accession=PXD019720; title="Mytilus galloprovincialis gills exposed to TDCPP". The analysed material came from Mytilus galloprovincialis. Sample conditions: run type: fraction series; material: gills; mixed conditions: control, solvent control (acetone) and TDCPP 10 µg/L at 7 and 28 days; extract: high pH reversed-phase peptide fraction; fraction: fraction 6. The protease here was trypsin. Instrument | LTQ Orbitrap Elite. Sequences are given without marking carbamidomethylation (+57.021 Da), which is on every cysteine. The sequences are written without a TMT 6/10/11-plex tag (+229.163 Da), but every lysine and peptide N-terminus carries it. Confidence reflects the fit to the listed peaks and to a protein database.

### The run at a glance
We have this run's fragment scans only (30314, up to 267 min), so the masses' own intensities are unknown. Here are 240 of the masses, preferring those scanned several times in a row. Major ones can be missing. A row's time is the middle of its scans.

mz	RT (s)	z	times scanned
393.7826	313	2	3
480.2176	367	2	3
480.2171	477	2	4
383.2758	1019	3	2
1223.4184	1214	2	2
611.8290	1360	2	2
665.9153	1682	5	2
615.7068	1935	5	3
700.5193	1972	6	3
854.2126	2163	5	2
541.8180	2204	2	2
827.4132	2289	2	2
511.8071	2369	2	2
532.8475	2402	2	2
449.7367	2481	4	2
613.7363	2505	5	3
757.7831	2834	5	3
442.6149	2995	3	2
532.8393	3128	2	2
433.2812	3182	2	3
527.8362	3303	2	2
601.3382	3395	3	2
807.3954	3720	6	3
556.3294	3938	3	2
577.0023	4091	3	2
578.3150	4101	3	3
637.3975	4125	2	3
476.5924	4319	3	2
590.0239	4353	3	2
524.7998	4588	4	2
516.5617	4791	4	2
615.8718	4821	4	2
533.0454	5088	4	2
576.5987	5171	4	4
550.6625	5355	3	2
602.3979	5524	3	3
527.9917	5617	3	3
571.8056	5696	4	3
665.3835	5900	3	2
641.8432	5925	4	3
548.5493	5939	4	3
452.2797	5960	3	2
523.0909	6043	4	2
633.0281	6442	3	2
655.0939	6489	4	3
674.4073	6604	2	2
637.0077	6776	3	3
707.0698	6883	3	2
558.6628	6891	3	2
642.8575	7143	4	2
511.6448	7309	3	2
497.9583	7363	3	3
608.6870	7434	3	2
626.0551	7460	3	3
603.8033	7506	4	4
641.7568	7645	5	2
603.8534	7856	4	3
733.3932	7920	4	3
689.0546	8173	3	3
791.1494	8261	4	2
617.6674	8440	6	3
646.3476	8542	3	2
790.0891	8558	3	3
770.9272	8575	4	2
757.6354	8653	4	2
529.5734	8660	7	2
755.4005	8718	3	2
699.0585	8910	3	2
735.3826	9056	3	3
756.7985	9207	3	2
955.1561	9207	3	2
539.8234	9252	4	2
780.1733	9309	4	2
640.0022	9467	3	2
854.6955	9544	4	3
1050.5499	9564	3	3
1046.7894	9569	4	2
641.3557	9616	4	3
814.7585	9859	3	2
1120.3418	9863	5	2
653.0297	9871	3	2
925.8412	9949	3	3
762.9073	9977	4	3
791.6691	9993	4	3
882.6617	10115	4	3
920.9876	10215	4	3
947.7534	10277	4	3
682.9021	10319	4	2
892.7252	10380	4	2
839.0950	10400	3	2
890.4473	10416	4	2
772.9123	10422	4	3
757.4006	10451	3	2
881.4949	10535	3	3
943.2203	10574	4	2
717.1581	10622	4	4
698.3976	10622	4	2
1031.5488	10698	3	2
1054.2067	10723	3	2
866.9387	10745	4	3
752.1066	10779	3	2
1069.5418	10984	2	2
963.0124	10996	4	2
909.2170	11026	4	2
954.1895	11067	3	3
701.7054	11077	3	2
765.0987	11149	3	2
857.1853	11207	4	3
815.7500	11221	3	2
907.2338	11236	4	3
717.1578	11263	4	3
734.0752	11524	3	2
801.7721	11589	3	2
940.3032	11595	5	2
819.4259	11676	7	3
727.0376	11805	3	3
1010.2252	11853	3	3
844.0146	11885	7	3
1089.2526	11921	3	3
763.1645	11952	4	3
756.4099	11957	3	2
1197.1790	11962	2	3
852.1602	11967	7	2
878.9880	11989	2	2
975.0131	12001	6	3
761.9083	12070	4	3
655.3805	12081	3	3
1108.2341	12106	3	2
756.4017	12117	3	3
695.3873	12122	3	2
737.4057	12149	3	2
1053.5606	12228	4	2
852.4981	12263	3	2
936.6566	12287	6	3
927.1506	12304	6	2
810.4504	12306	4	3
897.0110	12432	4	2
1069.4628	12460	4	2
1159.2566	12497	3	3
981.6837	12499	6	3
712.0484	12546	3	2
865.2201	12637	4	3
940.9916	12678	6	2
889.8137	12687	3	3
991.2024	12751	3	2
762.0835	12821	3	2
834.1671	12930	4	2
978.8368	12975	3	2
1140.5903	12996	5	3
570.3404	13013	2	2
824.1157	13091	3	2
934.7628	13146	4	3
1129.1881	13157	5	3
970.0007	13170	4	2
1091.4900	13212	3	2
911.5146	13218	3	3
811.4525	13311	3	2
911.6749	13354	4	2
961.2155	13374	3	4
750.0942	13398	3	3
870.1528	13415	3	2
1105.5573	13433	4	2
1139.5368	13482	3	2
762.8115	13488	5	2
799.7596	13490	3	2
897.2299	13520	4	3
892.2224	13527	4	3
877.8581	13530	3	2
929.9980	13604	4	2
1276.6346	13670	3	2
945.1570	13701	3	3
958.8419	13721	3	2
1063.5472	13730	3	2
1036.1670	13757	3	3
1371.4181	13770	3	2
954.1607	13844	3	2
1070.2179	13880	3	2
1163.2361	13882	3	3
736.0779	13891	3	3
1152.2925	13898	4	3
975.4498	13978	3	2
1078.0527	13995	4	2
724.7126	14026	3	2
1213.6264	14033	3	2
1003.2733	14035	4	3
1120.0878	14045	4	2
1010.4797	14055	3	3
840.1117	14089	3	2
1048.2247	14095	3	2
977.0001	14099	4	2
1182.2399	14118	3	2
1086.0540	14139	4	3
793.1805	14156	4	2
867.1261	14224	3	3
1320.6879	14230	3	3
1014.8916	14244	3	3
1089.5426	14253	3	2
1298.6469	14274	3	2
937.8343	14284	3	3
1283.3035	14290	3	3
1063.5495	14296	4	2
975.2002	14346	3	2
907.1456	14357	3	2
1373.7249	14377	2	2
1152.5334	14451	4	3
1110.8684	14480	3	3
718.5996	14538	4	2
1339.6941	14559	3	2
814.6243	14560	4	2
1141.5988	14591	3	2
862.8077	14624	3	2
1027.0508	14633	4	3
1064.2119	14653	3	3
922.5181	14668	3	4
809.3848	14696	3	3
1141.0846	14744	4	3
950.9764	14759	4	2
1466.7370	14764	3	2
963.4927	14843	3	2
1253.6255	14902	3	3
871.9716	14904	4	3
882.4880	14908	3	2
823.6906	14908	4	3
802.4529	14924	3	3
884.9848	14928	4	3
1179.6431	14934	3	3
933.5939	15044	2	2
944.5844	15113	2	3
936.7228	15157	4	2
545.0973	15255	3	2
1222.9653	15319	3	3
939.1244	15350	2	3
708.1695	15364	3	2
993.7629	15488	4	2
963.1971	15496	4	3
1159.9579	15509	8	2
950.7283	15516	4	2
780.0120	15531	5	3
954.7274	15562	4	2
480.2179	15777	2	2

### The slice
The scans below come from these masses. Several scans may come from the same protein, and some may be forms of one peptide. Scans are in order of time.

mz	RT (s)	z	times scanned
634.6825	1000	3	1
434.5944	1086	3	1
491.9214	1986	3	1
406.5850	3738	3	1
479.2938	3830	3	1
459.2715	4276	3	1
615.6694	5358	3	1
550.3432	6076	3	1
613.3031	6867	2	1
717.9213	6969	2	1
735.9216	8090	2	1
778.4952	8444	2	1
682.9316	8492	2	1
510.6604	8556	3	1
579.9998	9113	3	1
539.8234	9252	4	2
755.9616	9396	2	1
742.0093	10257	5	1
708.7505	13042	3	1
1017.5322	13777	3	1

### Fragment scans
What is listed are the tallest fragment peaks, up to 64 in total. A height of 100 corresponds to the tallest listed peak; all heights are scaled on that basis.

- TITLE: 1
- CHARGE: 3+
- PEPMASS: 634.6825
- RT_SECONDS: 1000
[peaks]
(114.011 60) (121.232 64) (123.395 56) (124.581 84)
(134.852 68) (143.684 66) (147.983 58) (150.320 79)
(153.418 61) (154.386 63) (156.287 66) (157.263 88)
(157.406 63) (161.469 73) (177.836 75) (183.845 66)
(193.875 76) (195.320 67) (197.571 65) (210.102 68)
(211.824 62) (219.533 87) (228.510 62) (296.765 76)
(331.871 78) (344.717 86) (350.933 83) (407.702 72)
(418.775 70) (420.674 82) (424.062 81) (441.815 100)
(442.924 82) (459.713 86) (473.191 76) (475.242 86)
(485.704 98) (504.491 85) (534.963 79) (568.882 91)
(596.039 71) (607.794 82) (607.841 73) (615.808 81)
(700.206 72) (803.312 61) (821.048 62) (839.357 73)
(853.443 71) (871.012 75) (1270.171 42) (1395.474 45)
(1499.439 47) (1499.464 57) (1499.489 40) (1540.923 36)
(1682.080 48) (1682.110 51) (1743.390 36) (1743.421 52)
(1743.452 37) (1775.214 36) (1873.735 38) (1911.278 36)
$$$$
Candidate: no confident match

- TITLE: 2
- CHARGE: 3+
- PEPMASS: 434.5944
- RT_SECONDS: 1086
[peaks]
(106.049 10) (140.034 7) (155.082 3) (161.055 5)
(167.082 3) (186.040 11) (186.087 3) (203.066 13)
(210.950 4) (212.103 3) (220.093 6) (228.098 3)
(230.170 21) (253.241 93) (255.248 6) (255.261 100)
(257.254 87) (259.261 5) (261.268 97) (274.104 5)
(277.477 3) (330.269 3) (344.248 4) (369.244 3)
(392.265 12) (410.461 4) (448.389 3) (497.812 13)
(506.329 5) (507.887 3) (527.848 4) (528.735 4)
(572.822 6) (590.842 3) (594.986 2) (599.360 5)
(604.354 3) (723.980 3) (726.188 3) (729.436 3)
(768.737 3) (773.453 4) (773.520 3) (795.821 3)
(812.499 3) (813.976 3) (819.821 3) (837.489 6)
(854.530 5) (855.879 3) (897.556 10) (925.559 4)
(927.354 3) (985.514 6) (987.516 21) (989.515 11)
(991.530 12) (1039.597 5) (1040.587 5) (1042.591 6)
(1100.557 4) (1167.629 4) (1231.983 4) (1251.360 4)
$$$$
Candidate: RKGPNANS (possible)
Source protein: Small subunit ribosomal protein S30e (MGAL_10B085061, A0A8B6DMY7), if the peptide is right
Peaks accounted for: 106.05 (y1) | 220.09 (y2) | 506.33 (b5++) | 203.07 (y2-NH3) | 274.10 (y3-NH3) | 392.27 (b3-NH3++) | 497.81 (b5-NH3++) | 230.17 (whole tag)

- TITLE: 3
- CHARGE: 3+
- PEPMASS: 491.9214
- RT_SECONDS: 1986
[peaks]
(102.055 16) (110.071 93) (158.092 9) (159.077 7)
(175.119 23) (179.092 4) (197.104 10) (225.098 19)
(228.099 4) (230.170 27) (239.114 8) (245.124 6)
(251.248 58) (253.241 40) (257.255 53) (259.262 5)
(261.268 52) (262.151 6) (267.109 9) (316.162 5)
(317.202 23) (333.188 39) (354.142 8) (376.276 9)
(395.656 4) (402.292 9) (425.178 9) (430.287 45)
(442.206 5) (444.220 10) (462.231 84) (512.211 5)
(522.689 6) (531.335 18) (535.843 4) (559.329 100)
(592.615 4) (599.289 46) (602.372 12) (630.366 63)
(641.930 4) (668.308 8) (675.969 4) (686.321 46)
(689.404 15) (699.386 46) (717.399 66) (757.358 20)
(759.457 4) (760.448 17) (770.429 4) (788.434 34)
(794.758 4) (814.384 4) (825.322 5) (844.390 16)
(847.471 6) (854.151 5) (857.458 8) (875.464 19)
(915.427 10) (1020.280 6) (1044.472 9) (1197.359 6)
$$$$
Candidate: SIEASASHEASR (confident)
Source protein: Major vault protein (MGAL_10B015705, A0A8B6H5L2)
Peaks accounted for: 175.12 (y1) | 262.15 (y2) | 333.19 (y3) | 462.23 (y4) | 599.29 (y5) | 686.32 (y6) | 757.36 (y7) | 844.39 (y8) | 915.43 (y9) | 1044.47 (y10) | 317.20 (b1) | 430.29 (b2) | 559.33 (b3) | 630.37 (b4) | 717.40 (b5) | 788.43 (b6) | 875.46 (b7) | 158.09 (y1-NH3) | 245.12 (y2-NH3) | 316.16 (y3-NH3) | 444.22 (y4-H2O) | 668.31 (y6-H2O) | 699.39 (b5-H2O) | 770.43 (b6-H2O) | 857.46 (b7-H2O) | 402.29 (a2) | 531.34 (a3) | 602.37 (a4) | 689.40 (a5) | 847.47 (a7) | 159.08 (int(AS)) | 197.10 (int(SH-CO)) | 225.10 (int(SH)) | 239.11 (int(HE-CO)) | 267.11 (int(HE)) | 354.14 (int(SHE)) | 425.18 (int(ASHE)) | 102.06 (imm. E) | 110.07 (imm. H) | 230.17 (whole tag)

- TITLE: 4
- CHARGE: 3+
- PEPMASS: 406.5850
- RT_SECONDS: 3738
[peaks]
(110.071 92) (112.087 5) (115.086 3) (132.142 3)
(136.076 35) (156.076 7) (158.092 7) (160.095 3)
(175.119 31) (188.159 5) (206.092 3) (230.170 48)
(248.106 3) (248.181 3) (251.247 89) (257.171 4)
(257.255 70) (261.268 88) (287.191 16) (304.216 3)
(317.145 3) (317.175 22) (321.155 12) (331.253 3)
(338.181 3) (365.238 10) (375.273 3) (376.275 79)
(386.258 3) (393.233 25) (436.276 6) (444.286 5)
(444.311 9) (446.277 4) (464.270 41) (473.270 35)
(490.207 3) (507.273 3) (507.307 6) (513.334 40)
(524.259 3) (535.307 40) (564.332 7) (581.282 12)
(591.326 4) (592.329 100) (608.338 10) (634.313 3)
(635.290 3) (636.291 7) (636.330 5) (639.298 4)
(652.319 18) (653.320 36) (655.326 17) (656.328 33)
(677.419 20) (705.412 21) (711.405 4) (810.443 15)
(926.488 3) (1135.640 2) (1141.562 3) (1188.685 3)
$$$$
Candidate: YAAGLHK (confident)
Source protein: Sulfide:quinone oxidoreductase, mitochondrial (MGAL_10B058865, A0A8B6HA03)
Peaks accounted for: 376.28 (y1) | 513.33 (y2) | 257.17 (y2++) | 393.23 (b1) | 464.27 (b2) | 535.31 (b3) | 592.33 (b4) | 705.41 (b5) | 365.24 (a1) | 436.28 (a2) | 507.31 (a3) | 564.33 (a4) | 677.42 (a5) | 110.07 (imm. H) | 136.08 (imm. Y) | 230.17 (whole tag)

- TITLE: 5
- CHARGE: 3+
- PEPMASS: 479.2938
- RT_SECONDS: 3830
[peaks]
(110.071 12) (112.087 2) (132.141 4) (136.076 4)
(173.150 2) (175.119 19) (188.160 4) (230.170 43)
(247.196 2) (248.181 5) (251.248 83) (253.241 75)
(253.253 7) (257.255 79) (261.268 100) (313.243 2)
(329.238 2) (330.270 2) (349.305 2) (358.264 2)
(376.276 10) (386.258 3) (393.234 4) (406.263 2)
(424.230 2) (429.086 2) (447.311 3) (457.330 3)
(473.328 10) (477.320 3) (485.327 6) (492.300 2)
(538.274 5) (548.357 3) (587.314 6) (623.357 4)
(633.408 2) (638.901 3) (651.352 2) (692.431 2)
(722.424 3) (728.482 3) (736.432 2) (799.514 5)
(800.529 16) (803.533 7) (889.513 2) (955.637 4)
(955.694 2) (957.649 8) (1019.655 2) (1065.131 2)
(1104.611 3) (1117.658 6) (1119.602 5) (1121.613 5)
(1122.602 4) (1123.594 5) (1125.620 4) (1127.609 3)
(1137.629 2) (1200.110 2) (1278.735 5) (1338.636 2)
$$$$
Candidate: YVKPTVDR (possible)
Source protein: Perilipin-2 (MGAL_10B009849, A0A8B6C3Q2), if the peptide is right
Peaks accounted for: 175.12 (y1) | 587.31 (y5) | 393.23 (b1) | 492.30 (b2) | 112.09 (imm. R-NH3) | 136.08 (imm. Y) | 230.17 (whole tag)

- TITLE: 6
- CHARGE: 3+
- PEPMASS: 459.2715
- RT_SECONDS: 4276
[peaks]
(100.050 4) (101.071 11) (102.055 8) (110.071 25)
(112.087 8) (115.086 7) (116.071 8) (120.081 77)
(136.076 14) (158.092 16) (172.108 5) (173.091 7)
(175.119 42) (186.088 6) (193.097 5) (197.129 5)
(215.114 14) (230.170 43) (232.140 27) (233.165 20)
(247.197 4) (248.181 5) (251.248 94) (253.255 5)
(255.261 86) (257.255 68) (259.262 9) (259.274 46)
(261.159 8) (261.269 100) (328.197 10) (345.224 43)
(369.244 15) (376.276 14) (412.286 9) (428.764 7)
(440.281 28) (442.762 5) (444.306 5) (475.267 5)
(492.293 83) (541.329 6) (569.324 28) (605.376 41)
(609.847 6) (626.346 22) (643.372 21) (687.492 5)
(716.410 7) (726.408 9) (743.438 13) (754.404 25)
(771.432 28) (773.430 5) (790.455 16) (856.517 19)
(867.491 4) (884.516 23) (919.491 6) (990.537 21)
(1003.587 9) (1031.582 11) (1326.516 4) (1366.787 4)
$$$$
Candidate: RAEGQLFIGR (confident)
Source protein: Splicing factor, arginine/serine-rich 7 (MGAL_10B021270, A0A8B6FVC3)
Peaks accounted for: 175.12 (y1) | 232.14 (y2) | 345.22 (y3) | 492.29 (y4) | 605.38 (y5) | 790.46 (y7) | 919.49 (y8) | 990.54 (y9) | 643.37 (b4) | 771.43 (b5) | 884.52 (b6) | 442.76 (b6++) | 1031.58 (b7) | 158.09 (y1-NH3) | 215.11 (y2-NH3) | 328.20 (y3-NH3) | 475.27 (y4-NH3) | 716.41 (y6-NH3) | 773.43 (y7-NH3) | 440.28 (b2-NH3) | 569.32 (b3-NH3) | 626.35 (b4-NH3) | 754.40 (b5-NH3) | 867.49 (b6-NH3) | 743.44 (a5) | 856.52 (a6) | 1003.59 (a7) | 186.09 (int(GQ)) | 233.17 (int(LF-CO)) | 261.16 (int(LF)) | 101.07 (imm. Q) | 102.06 (imm. E) | 112.09 (imm. R-NH3) | 120.08 (imm. F) | 230.17 (whole tag)

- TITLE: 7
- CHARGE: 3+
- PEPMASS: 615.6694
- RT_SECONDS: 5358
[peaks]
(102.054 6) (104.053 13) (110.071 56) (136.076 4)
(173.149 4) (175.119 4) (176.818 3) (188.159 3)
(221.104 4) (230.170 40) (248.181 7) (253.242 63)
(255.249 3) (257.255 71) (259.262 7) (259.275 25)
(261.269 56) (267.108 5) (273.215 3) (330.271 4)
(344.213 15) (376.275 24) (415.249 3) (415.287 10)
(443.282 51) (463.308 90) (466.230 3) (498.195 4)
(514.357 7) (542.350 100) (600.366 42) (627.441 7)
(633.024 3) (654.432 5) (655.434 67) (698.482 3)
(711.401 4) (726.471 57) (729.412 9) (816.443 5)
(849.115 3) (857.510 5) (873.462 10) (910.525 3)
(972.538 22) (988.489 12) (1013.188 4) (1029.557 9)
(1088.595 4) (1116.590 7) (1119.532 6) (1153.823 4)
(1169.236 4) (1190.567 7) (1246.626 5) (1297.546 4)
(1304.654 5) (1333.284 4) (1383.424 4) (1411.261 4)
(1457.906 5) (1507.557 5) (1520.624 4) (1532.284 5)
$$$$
Candidate: NVVIAMDGSEHSK (confident)
Source protein: UspA domain-containing protein (MGAL_10B019192, A0A8B6FQ78)
Peaks accounted for: 376.28 (y1) | 463.31 (y2) | 600.37 (y3) | 729.41 (y4) | 816.44 (y5) | 873.46 (y6) | 988.49 (y7) | 1119.53 (y8) | 1190.57 (y9) | 344.21 (b1) | 443.28 (b2) | 542.35 (b3) | 655.43 (b4) | 726.47 (b5) | 857.51 (b6) | 972.54 (b7) | 1029.56 (b8) | 1116.59 (b9) | 711.40 (y4-H2O) | 415.29 (a2) | 514.36 (a3) | 627.44 (a4) | 1088.60 (a9) | 267.11 (int(EH)) | 102.05 (imm. E) | 104.05 (imm. M) | 110.07 (imm. H) | 230.17 (whole tag)

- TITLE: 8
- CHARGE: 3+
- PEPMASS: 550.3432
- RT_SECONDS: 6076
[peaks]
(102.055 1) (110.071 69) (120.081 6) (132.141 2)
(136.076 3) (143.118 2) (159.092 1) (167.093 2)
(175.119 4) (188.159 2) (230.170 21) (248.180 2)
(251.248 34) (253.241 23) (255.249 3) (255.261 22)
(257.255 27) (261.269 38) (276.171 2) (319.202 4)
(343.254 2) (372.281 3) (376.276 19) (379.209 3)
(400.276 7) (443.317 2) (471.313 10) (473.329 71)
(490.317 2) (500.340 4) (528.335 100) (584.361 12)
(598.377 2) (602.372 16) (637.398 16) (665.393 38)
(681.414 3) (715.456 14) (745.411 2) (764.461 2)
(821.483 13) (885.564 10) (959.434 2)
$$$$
Candidate: LGAGHVGIIEPK (confident)
Source protein: Sulfide:quinone oxidoreductase, mitochondrial (MGAL_10B058865, A0A8B6HA03)
Peaks accounted for: 376.28 (y1) | 473.33 (y2) | 602.37 (y3) | 715.46 (y4) | 885.56 (y6) | 343.25 (b1) | 400.28 (b2) | 471.31 (b3) | 528.34 (b4) | 665.39 (b5) | 764.46 (b6) | 821.48 (b7) | 584.36 (y3-H2O) | 372.28 (a2) | 443.32 (a3) | 500.34 (a4) | 637.40 (a5) | 102.06 (imm. E) | 110.07 (imm. H) | 230.17 (whole tag)

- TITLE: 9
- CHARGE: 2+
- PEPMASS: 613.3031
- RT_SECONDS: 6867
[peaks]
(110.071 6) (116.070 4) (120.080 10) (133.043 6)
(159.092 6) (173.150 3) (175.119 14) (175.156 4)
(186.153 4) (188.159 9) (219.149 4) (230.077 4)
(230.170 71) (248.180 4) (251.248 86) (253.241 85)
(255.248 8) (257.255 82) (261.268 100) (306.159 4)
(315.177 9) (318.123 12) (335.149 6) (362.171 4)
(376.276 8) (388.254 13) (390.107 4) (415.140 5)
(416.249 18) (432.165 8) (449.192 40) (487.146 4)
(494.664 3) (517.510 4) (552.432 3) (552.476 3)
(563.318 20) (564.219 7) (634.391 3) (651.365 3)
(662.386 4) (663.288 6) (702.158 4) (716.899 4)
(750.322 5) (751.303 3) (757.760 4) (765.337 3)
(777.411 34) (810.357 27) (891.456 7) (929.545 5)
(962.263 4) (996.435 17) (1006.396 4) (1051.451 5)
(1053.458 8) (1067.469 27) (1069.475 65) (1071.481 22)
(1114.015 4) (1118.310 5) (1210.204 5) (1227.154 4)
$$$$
Candidate: WFVDNCR (confident)
Source protein: UspA domain-containing protein (MGAL_10B019192, A0A8B6FQ78)
Peaks accounted for: 175.12 (y1) | 335.15 (y2) | 449.19 (y3) | 564.22 (y4) | 663.29 (y5) | 810.36 (y6) | 416.25 (b1) | 563.32 (b2) | 662.39 (b3) | 777.41 (b4) | 891.46 (b5) | 318.12 (y2-NH3) | 432.17 (y3-NH3) | 388.25 (a1) | 634.39 (a3) | 362.17 (int(FVD)) | 390.11 (int(DNC)) | 120.08 (imm. F) | 133.04 (imm. C(cam)) | 159.09 (imm. W) | 230.17 (whole tag)

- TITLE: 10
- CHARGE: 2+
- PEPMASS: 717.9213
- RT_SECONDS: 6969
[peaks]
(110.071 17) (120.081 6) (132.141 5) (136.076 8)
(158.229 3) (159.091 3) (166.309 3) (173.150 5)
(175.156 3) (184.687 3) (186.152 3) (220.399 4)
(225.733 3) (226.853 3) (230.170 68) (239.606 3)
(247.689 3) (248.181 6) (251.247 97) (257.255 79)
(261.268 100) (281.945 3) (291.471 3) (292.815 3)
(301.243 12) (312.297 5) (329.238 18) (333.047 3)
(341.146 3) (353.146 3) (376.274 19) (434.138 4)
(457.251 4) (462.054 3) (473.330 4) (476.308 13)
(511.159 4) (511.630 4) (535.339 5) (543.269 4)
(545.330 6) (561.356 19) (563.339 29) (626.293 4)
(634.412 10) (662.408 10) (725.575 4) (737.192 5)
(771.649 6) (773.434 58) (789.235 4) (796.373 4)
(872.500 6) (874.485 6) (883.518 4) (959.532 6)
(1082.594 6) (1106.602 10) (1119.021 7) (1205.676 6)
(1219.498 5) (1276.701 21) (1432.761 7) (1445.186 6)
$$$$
Candidate: VFSVPDGQK (confident)
Source protein: Autophagy-related protein 18 (MGAL_10B033272, A0A8B6CE40)
Peaks accounted for: 376.27 (y1) | 561.36 (y3) | 773.43 (y5) | 872.50 (y6) | 959.53 (y7) | 1106.60 (y8) | 329.24 (b1) | 476.31 (b2) | 563.34 (b3) | 662.41 (b4) | 874.49 (b6) | 545.33 (b3-H2O) | 301.24 (a1) | 535.34 (a3) | 634.41 (a4) | 120.08 (imm. F) | 230.17 (whole tag)

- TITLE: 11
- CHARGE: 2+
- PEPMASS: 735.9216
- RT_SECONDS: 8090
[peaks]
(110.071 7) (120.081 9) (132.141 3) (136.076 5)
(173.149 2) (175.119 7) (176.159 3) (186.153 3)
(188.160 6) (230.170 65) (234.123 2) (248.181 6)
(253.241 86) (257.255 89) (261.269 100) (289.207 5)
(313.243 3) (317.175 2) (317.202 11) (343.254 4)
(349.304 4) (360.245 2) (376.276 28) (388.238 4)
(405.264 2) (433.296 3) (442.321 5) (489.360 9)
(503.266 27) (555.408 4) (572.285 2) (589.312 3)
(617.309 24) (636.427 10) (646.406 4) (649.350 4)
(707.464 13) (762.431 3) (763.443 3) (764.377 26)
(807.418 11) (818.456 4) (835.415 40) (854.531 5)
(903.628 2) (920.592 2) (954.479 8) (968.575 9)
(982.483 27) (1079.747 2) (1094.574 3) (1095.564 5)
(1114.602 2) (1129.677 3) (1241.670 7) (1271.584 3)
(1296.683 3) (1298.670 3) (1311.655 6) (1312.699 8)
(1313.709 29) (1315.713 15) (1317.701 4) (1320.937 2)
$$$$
Candidate: SADNFAFIK (confident)
Source protein: Lysosome membrane protein 2 (MGAL_10B020056, A0A8B6G1C0)
Peaks accounted for: 376.28 (y1) | 489.36 (y2) | 636.43 (y3) | 707.46 (y4) | 854.53 (y5) | 968.58 (y6) | 317.20 (b1) | 388.24 (b2) | 503.27 (b3) | 617.31 (b4) | 764.38 (b5) | 835.42 (b6) | 982.48 (b7) | 1095.56 (b8) | 289.21 (a1) | 360.25 (a2) | 589.31 (a4) | 807.42 (a6) | 120.08 (imm. F) | 230.17 (whole tag)
Probably mixed in: LVLVGDGGVGK (2+), giving 433.30 (y2) | 442.32 (b2) | 555.41 (b3) | 646.41 (y5) | 818.46 (y7) | 1129.68 (y10)

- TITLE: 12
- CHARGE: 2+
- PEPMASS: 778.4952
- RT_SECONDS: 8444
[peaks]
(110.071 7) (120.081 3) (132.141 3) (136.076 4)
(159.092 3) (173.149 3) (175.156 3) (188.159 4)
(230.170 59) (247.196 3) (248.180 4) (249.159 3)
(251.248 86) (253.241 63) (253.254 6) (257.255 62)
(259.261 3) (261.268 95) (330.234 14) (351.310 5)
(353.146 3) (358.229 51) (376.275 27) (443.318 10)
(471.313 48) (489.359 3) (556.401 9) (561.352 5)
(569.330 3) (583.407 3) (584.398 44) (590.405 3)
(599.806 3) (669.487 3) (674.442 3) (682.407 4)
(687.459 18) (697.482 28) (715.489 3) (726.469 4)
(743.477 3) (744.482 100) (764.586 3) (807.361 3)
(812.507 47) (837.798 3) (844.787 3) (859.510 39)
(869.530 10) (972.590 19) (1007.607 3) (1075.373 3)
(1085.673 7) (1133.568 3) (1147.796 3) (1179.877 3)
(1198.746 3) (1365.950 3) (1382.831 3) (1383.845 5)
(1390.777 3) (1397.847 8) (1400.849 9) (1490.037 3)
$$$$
Candidate: QLILN(deam)GPTLK (confident)
Source protein: Ribosomal protein S6 kinase (MGAL_10B027742, A0A8B6C8G8)
Peaks accounted for: 376.28 (y1) | 489.36 (y2) | 590.41 (y3) | 687.46 (y4) | 744.48 (y5) | 859.51 (y6) | 972.59 (y7) | 1085.67 (y8) | 358.23 (b1) | 471.31 (b2) | 584.40 (b3) | 697.48 (b4) | 812.51 (b5) | 869.53 (b6) | 726.47 (y5-H2O) | 330.23 (a1) | 443.32 (a2) | 556.40 (a3) | 669.49 (a4) | 230.17 (whole tag)

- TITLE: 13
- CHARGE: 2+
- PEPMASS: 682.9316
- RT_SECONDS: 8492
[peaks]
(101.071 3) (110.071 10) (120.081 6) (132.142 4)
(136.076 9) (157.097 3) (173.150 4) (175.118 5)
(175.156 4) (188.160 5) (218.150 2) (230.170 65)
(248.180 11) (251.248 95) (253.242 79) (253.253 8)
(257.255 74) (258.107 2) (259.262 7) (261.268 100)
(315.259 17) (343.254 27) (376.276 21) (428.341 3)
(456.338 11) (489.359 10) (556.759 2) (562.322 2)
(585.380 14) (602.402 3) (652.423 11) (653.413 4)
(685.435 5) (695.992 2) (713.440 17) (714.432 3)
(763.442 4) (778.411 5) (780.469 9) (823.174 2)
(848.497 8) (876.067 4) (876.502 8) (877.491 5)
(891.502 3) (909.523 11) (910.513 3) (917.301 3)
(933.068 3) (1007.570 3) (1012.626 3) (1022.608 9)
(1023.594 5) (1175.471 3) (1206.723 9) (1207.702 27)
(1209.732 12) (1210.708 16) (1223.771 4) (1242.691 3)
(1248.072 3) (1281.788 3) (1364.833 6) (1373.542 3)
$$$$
Candidate: LIEQYLK (confident)
Source protein: WD40 repeat-containing protein SMU1 (MGAL_10B051320, A0A8B6H1G0)
Peaks accounted for: 376.28 (y1) | 489.36 (y2) | 652.42 (y3) | 909.52 (y5) | 1022.61 (y6) | 343.25 (b1) | 456.34 (b2) | 585.38 (b3) | 713.44 (b4) | 876.50 (b5) | 315.26 (a1) | 428.34 (a2) | 101.07 (imm. Q) | 136.08 (imm. Y) | 230.17 (whole tag)

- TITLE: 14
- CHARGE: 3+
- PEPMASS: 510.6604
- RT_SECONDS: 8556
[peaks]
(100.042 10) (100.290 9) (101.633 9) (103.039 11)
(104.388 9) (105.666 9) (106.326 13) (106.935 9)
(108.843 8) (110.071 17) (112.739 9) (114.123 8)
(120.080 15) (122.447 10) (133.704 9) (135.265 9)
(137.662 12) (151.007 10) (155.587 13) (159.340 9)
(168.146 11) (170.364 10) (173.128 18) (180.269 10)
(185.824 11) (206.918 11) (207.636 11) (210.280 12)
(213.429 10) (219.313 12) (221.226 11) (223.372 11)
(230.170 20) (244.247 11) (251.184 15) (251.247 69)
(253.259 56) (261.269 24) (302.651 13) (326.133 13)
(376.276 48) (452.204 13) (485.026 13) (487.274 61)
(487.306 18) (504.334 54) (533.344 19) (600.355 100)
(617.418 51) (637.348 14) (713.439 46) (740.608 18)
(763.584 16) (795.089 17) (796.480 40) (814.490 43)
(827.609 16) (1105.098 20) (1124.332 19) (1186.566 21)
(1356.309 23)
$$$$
Candidate: QELITVLQK (confident)
Source protein: a variant or close relative of Tryptophan--tRNA ligase, cytoplasmic (MGAL_10B021588, A0A8B6CDT5)
Peaks accounted for: 376.28 (y1) | 504.33 (y2) | 617.42 (y3) | 487.27 (b2) | 600.36 (b3) | 713.44 (b4) | 814.49 (b5) | 487.31 (y2-NH3) | 796.48 (b5-H2O) | 230.17 (whole tag)

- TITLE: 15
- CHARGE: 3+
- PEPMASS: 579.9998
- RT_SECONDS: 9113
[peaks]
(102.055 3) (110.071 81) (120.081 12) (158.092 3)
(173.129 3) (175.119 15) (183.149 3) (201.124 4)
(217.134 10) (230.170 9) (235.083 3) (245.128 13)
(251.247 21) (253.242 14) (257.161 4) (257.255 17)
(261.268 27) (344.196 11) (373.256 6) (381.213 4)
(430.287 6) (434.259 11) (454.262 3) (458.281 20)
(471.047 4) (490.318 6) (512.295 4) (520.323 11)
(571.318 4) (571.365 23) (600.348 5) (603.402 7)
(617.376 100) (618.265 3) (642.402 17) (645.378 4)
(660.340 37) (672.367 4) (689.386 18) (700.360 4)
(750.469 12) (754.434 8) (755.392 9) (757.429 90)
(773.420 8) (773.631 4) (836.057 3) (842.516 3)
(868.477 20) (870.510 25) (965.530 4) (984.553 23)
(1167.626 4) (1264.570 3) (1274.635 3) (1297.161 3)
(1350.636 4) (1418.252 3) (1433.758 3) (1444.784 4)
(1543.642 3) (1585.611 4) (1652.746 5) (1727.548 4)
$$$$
Candidate: DILADINHPFVVR (confident)
Source protein: Ribosomal protein S6 kinase (MGAL_10B027742, A0A8B6C8G8)
Peaks accounted for: 175.12 (y1) | 373.26 (y3) | 520.32 (y4) | 617.38 (y5) | 754.43 (y6) | 868.48 (y7) | 1167.63 (y10) | 458.28 (b2) | 571.37 (b3) | 642.40 (b4) | 757.43 (b5) | 870.51 (b6) | 984.55 (b7) | 158.09 (y1-NH3) | 257.16 (y2-NH3) | 600.35 (y5-NH3) | 430.29 (a2) | 842.52 (a6) | 217.13 (int(PF-CO)) | 245.13 (int(PF)) | 344.20 (int(PFV)) | 110.07 (imm. H) | 120.08 (imm. F) | 230.17 (whole tag)

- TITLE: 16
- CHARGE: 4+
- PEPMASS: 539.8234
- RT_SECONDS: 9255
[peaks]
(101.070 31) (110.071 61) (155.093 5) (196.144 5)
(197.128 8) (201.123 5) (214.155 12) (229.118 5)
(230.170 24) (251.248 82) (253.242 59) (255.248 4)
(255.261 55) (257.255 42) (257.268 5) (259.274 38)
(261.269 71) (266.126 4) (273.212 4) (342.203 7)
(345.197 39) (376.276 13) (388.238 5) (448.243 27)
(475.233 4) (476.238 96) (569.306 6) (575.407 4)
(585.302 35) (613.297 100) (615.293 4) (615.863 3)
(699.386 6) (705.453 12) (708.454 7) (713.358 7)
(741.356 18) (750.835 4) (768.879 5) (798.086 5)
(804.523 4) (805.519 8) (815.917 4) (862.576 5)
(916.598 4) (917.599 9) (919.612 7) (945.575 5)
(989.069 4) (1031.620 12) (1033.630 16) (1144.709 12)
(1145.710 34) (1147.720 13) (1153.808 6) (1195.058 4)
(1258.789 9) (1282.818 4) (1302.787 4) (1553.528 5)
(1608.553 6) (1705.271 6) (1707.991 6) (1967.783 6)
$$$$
Candidate: DMHQILDLVEKK (confident)
Source protein: Tryptophan--tRNA ligase, cytoplasmic (MGAL_10B021588, A0A8B6CDT5)
Peaks accounted for: 376.28 (y1) | 862.58 (y3) | 345.20 (b1) | 476.24 (b2) | 613.30 (b3) | 741.36 (b4) | 448.24 (a2) | 585.30 (a3) | 713.36 (a4) | 342.20 (int(ILD)) | 101.07 (imm. Q) | 110.07 (imm. H) | 230.17 (whole tag)

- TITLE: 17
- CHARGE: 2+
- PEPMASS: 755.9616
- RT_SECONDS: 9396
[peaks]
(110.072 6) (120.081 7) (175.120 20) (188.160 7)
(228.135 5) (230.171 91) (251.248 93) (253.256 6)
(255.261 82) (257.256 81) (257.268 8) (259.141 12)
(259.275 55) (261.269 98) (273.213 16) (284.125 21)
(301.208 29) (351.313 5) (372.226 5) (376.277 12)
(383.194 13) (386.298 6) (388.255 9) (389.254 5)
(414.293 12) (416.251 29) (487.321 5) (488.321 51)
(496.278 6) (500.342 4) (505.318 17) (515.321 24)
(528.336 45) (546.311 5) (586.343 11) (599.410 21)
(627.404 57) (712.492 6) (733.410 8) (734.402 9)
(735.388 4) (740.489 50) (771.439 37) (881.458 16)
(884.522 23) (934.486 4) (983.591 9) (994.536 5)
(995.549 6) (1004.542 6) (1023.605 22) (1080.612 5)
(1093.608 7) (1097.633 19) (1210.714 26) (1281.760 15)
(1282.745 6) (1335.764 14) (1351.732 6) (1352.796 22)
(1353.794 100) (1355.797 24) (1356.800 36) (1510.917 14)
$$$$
Candidate: ALNVLPADVLTR (confident)
Source protein: cysteine--tRNA ligase (MGAL_10B051928, A0A8B6F3Y2)
Peaks accounted for: 175.12 (y1) | 389.25 (y3) | 488.32 (y4) | 771.44 (y7) | 884.52 (y8) | 983.59 (y9) | 1097.63 (y10) | 1210.71 (y11) | 301.21 (b1) | 414.29 (b2) | 528.34 (b3) | 627.40 (b4) | 740.49 (b5) | 1023.61 (b8) | 259.14 (y2-NH3) | 372.23 (y3-NH3) | 1080.61 (y10-NH3) | 273.21 (a1) | 386.30 (a2) | 500.34 (a3) | 599.41 (a4) | 712.49 (a5) | 1510.92 (p) | 284.13 (int(PAD)) | 383.19 (int(PADV)) | 496.28 (int(PADVL)) | 230.17 (whole tag)

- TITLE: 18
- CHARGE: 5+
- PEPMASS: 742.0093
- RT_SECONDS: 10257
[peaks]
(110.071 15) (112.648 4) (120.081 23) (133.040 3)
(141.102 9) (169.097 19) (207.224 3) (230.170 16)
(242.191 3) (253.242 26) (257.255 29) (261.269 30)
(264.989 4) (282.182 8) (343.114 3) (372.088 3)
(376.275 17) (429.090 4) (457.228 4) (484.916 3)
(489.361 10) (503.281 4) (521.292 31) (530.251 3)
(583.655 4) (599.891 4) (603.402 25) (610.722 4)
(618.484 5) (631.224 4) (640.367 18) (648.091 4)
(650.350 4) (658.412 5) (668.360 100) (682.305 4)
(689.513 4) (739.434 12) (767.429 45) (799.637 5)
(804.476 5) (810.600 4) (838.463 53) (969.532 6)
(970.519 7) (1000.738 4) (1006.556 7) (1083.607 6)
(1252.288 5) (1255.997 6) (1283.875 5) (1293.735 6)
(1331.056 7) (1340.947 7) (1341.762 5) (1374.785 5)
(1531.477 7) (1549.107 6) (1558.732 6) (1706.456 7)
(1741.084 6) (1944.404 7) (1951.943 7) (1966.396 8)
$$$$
Candidate: GFSFVAPALLDDNHEVKNPLLDN(deam)HNLK (likely)
Source protein: Ribosomal protein S6 kinase (MGAL_10B027742, A0A8B6C8G8), if the peptide is right
Peaks accounted for: 376.28 (y1) | 489.36 (y2) | 603.40 (y3) | 970.52 (y6) | 1083.61 (y7) | 1293.74 (y9) | 521.29 (b3) | 668.36 (b4) | 767.43 (b5) | 838.46 (b6) | 1006.56 (b8) | 503.28 (b3-H2O) | 650.35 (b4-H2O) | 640.37 (a4) | 739.43 (a5) | 141.10 (int(AP-CO)) | 169.10 (int(AP)) | 282.18 (int(PAL)) | 457.23 (int(LLDD)) | 110.07 (imm. H) | 120.08 (imm. F) | 230.17 (whole tag)

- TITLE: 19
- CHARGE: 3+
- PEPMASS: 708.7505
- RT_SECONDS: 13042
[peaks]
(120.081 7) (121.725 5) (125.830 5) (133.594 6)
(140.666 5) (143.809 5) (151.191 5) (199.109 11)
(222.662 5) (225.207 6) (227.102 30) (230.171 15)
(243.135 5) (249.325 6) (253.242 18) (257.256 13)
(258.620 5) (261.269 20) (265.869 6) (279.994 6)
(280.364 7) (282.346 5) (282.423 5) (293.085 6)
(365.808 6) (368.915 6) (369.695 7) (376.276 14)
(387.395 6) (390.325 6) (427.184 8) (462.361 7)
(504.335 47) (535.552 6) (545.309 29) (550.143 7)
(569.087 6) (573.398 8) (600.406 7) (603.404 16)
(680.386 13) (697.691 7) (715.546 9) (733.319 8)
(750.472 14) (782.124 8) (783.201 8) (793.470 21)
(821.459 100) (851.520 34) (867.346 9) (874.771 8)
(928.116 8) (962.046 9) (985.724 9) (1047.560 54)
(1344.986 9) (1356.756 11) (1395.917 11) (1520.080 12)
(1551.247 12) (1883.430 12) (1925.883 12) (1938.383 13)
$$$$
Candidate: VSEYIPEIITFVQK (confident)
Source protein: cysteine--tRNA ligase (MGAL_10B051928, A0A8B6F3Y2)
Peaks accounted for: 376.28 (y1) | 504.34 (y2) | 603.40 (y3) | 750.47 (y4) | 851.52 (y5) | 545.31 (b3) | 821.46 (b5) | 1047.56 (b7) | 1356.76 (b10-H2O) | 793.47 (a5) | 199.11 (int(PE-CO)) | 227.10 (int(PE)) | 243.14 (int(EI)) | 120.08 (imm. F) | 230.17 (whole tag)

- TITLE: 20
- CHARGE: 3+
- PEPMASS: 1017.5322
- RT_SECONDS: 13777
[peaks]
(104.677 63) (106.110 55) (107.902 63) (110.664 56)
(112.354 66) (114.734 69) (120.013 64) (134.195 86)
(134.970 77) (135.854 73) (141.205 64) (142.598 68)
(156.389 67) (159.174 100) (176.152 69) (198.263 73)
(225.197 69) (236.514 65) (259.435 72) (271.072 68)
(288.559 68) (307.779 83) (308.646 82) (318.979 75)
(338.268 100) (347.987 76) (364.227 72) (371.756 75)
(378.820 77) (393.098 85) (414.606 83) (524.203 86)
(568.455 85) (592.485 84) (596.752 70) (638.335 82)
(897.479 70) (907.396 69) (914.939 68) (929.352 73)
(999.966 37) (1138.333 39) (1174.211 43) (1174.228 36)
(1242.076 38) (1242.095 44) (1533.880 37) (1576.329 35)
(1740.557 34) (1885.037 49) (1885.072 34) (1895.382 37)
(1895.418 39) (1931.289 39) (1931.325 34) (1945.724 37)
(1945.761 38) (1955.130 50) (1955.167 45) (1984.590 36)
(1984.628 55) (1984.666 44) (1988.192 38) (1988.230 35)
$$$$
Candidate: no peptide assigned

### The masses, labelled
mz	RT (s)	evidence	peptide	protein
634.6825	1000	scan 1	not assigned	-
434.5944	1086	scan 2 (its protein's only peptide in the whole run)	RKGPNANS (uncertain)	Small subunit ribosomal protein S30e (A0A8B6DMY7), if the peptide is right (rests on one peptide)
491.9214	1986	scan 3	SIEASASHEASR	Major vault protein (A0A8B6H5L2)
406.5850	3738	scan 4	YAAGLHK	Sulfide:quinone oxidoreductase, mitochondrial (A0A8B6HA03)
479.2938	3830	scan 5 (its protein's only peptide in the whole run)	YVKPTVDR (only a guess)	Perilipin-2 (A0A8B6C3Q2), if the peptide is right (rests on one peptide)
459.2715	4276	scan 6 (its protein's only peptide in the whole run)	RAEGQLFIGR	Splicing factor, arginine/serine-rich 7 (A0A8B6FVC3) (rests on one peptide)
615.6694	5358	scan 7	NVVIAMDGSEHSK	UspA domain-containing protein (A0A8B6FQ78)
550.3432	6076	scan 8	LGAGHVGIIEPK	Sulfide:quinone oxidoreductase, mitochondrial (A0A8B6HA03)
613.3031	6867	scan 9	WFVDNCR	UspA domain-containing protein (A0A8B6FQ78)
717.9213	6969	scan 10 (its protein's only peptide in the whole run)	VFSVPDGQK	Autophagy-related protein 18 (A0A8B6CE40) (rests on one peptide)
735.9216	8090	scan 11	SADNFAFIK	Lysosome membrane protein 2 (A0A8B6G1C0)
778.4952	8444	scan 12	QLILN(deam)GPTLK	Ribosomal protein S6 kinase (A0A8B6C8G8)
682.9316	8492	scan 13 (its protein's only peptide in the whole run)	LIEQYLK	WD40 repeat-containing protein SMU1 (A0A8B6H1G0) (rests on one peptide)
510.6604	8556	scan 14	QELITVLQK	a variant or close relative of Tryptophan--tRNA ligase, cytoplasmic (A0A8B6CDT5)
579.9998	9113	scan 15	DILADINHPFVVR	Ribosomal protein S6 kinase (A0A8B6C8G8)
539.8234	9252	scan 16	DMHQILDLVEKK	Tryptophan--tRNA ligase, cytoplasmic (A0A8B6CDT5)
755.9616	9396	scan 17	ALNVLPADVLTR	cysteine--tRNA ligase (A0A8B6F3Y2)
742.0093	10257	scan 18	GFSFVAPALLDDNHEVKNPLLDN(deam)HNLK (uncertain)	Ribosomal protein S6 kinase (A0A8B6C8G8), if the peptide is right
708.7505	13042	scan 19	VSEYIPEIITFVQK	cysteine--tRNA ligase (A0A8B6F3Y2)
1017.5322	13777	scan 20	not assigned	-

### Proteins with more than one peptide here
- Scans 4 and 8: 2 peptides of Sulfide:quinone oxidoreductase, mitochondrial (MGAL_10B058865, A0A8B6HA03). These scans cover residues 52-63 and 229-235 of its 446 residues.
- Scans 7 and 9: 2 peptides of UspA domain-containing protein (MGAL_10B019192, A0A8B6FQ78). These scans cover residues 11-23 and 28-34 of its 160 residues.
- Scans 12 and 15: 2 peptides of Ribosomal protein S6 kinase (MGAL_10B027742, A0A8B6C8G8). These scans cover residues 111-123 and 682-691 of its 732 residues. Scan 18 may belong here too.
- Scans 14 and 16: 2 peptides of Tryptophan--tRNA ligase, cytoplasmic (MGAL_10B021588, A0A8B6CDT5) or of its close relatives.
- Scans 17 and 19: 2 peptides of cysteine--tRNA ligase (MGAL_10B051928, A0A8B6F3Y2). These scans cover residues 205-230 of its 471 residues.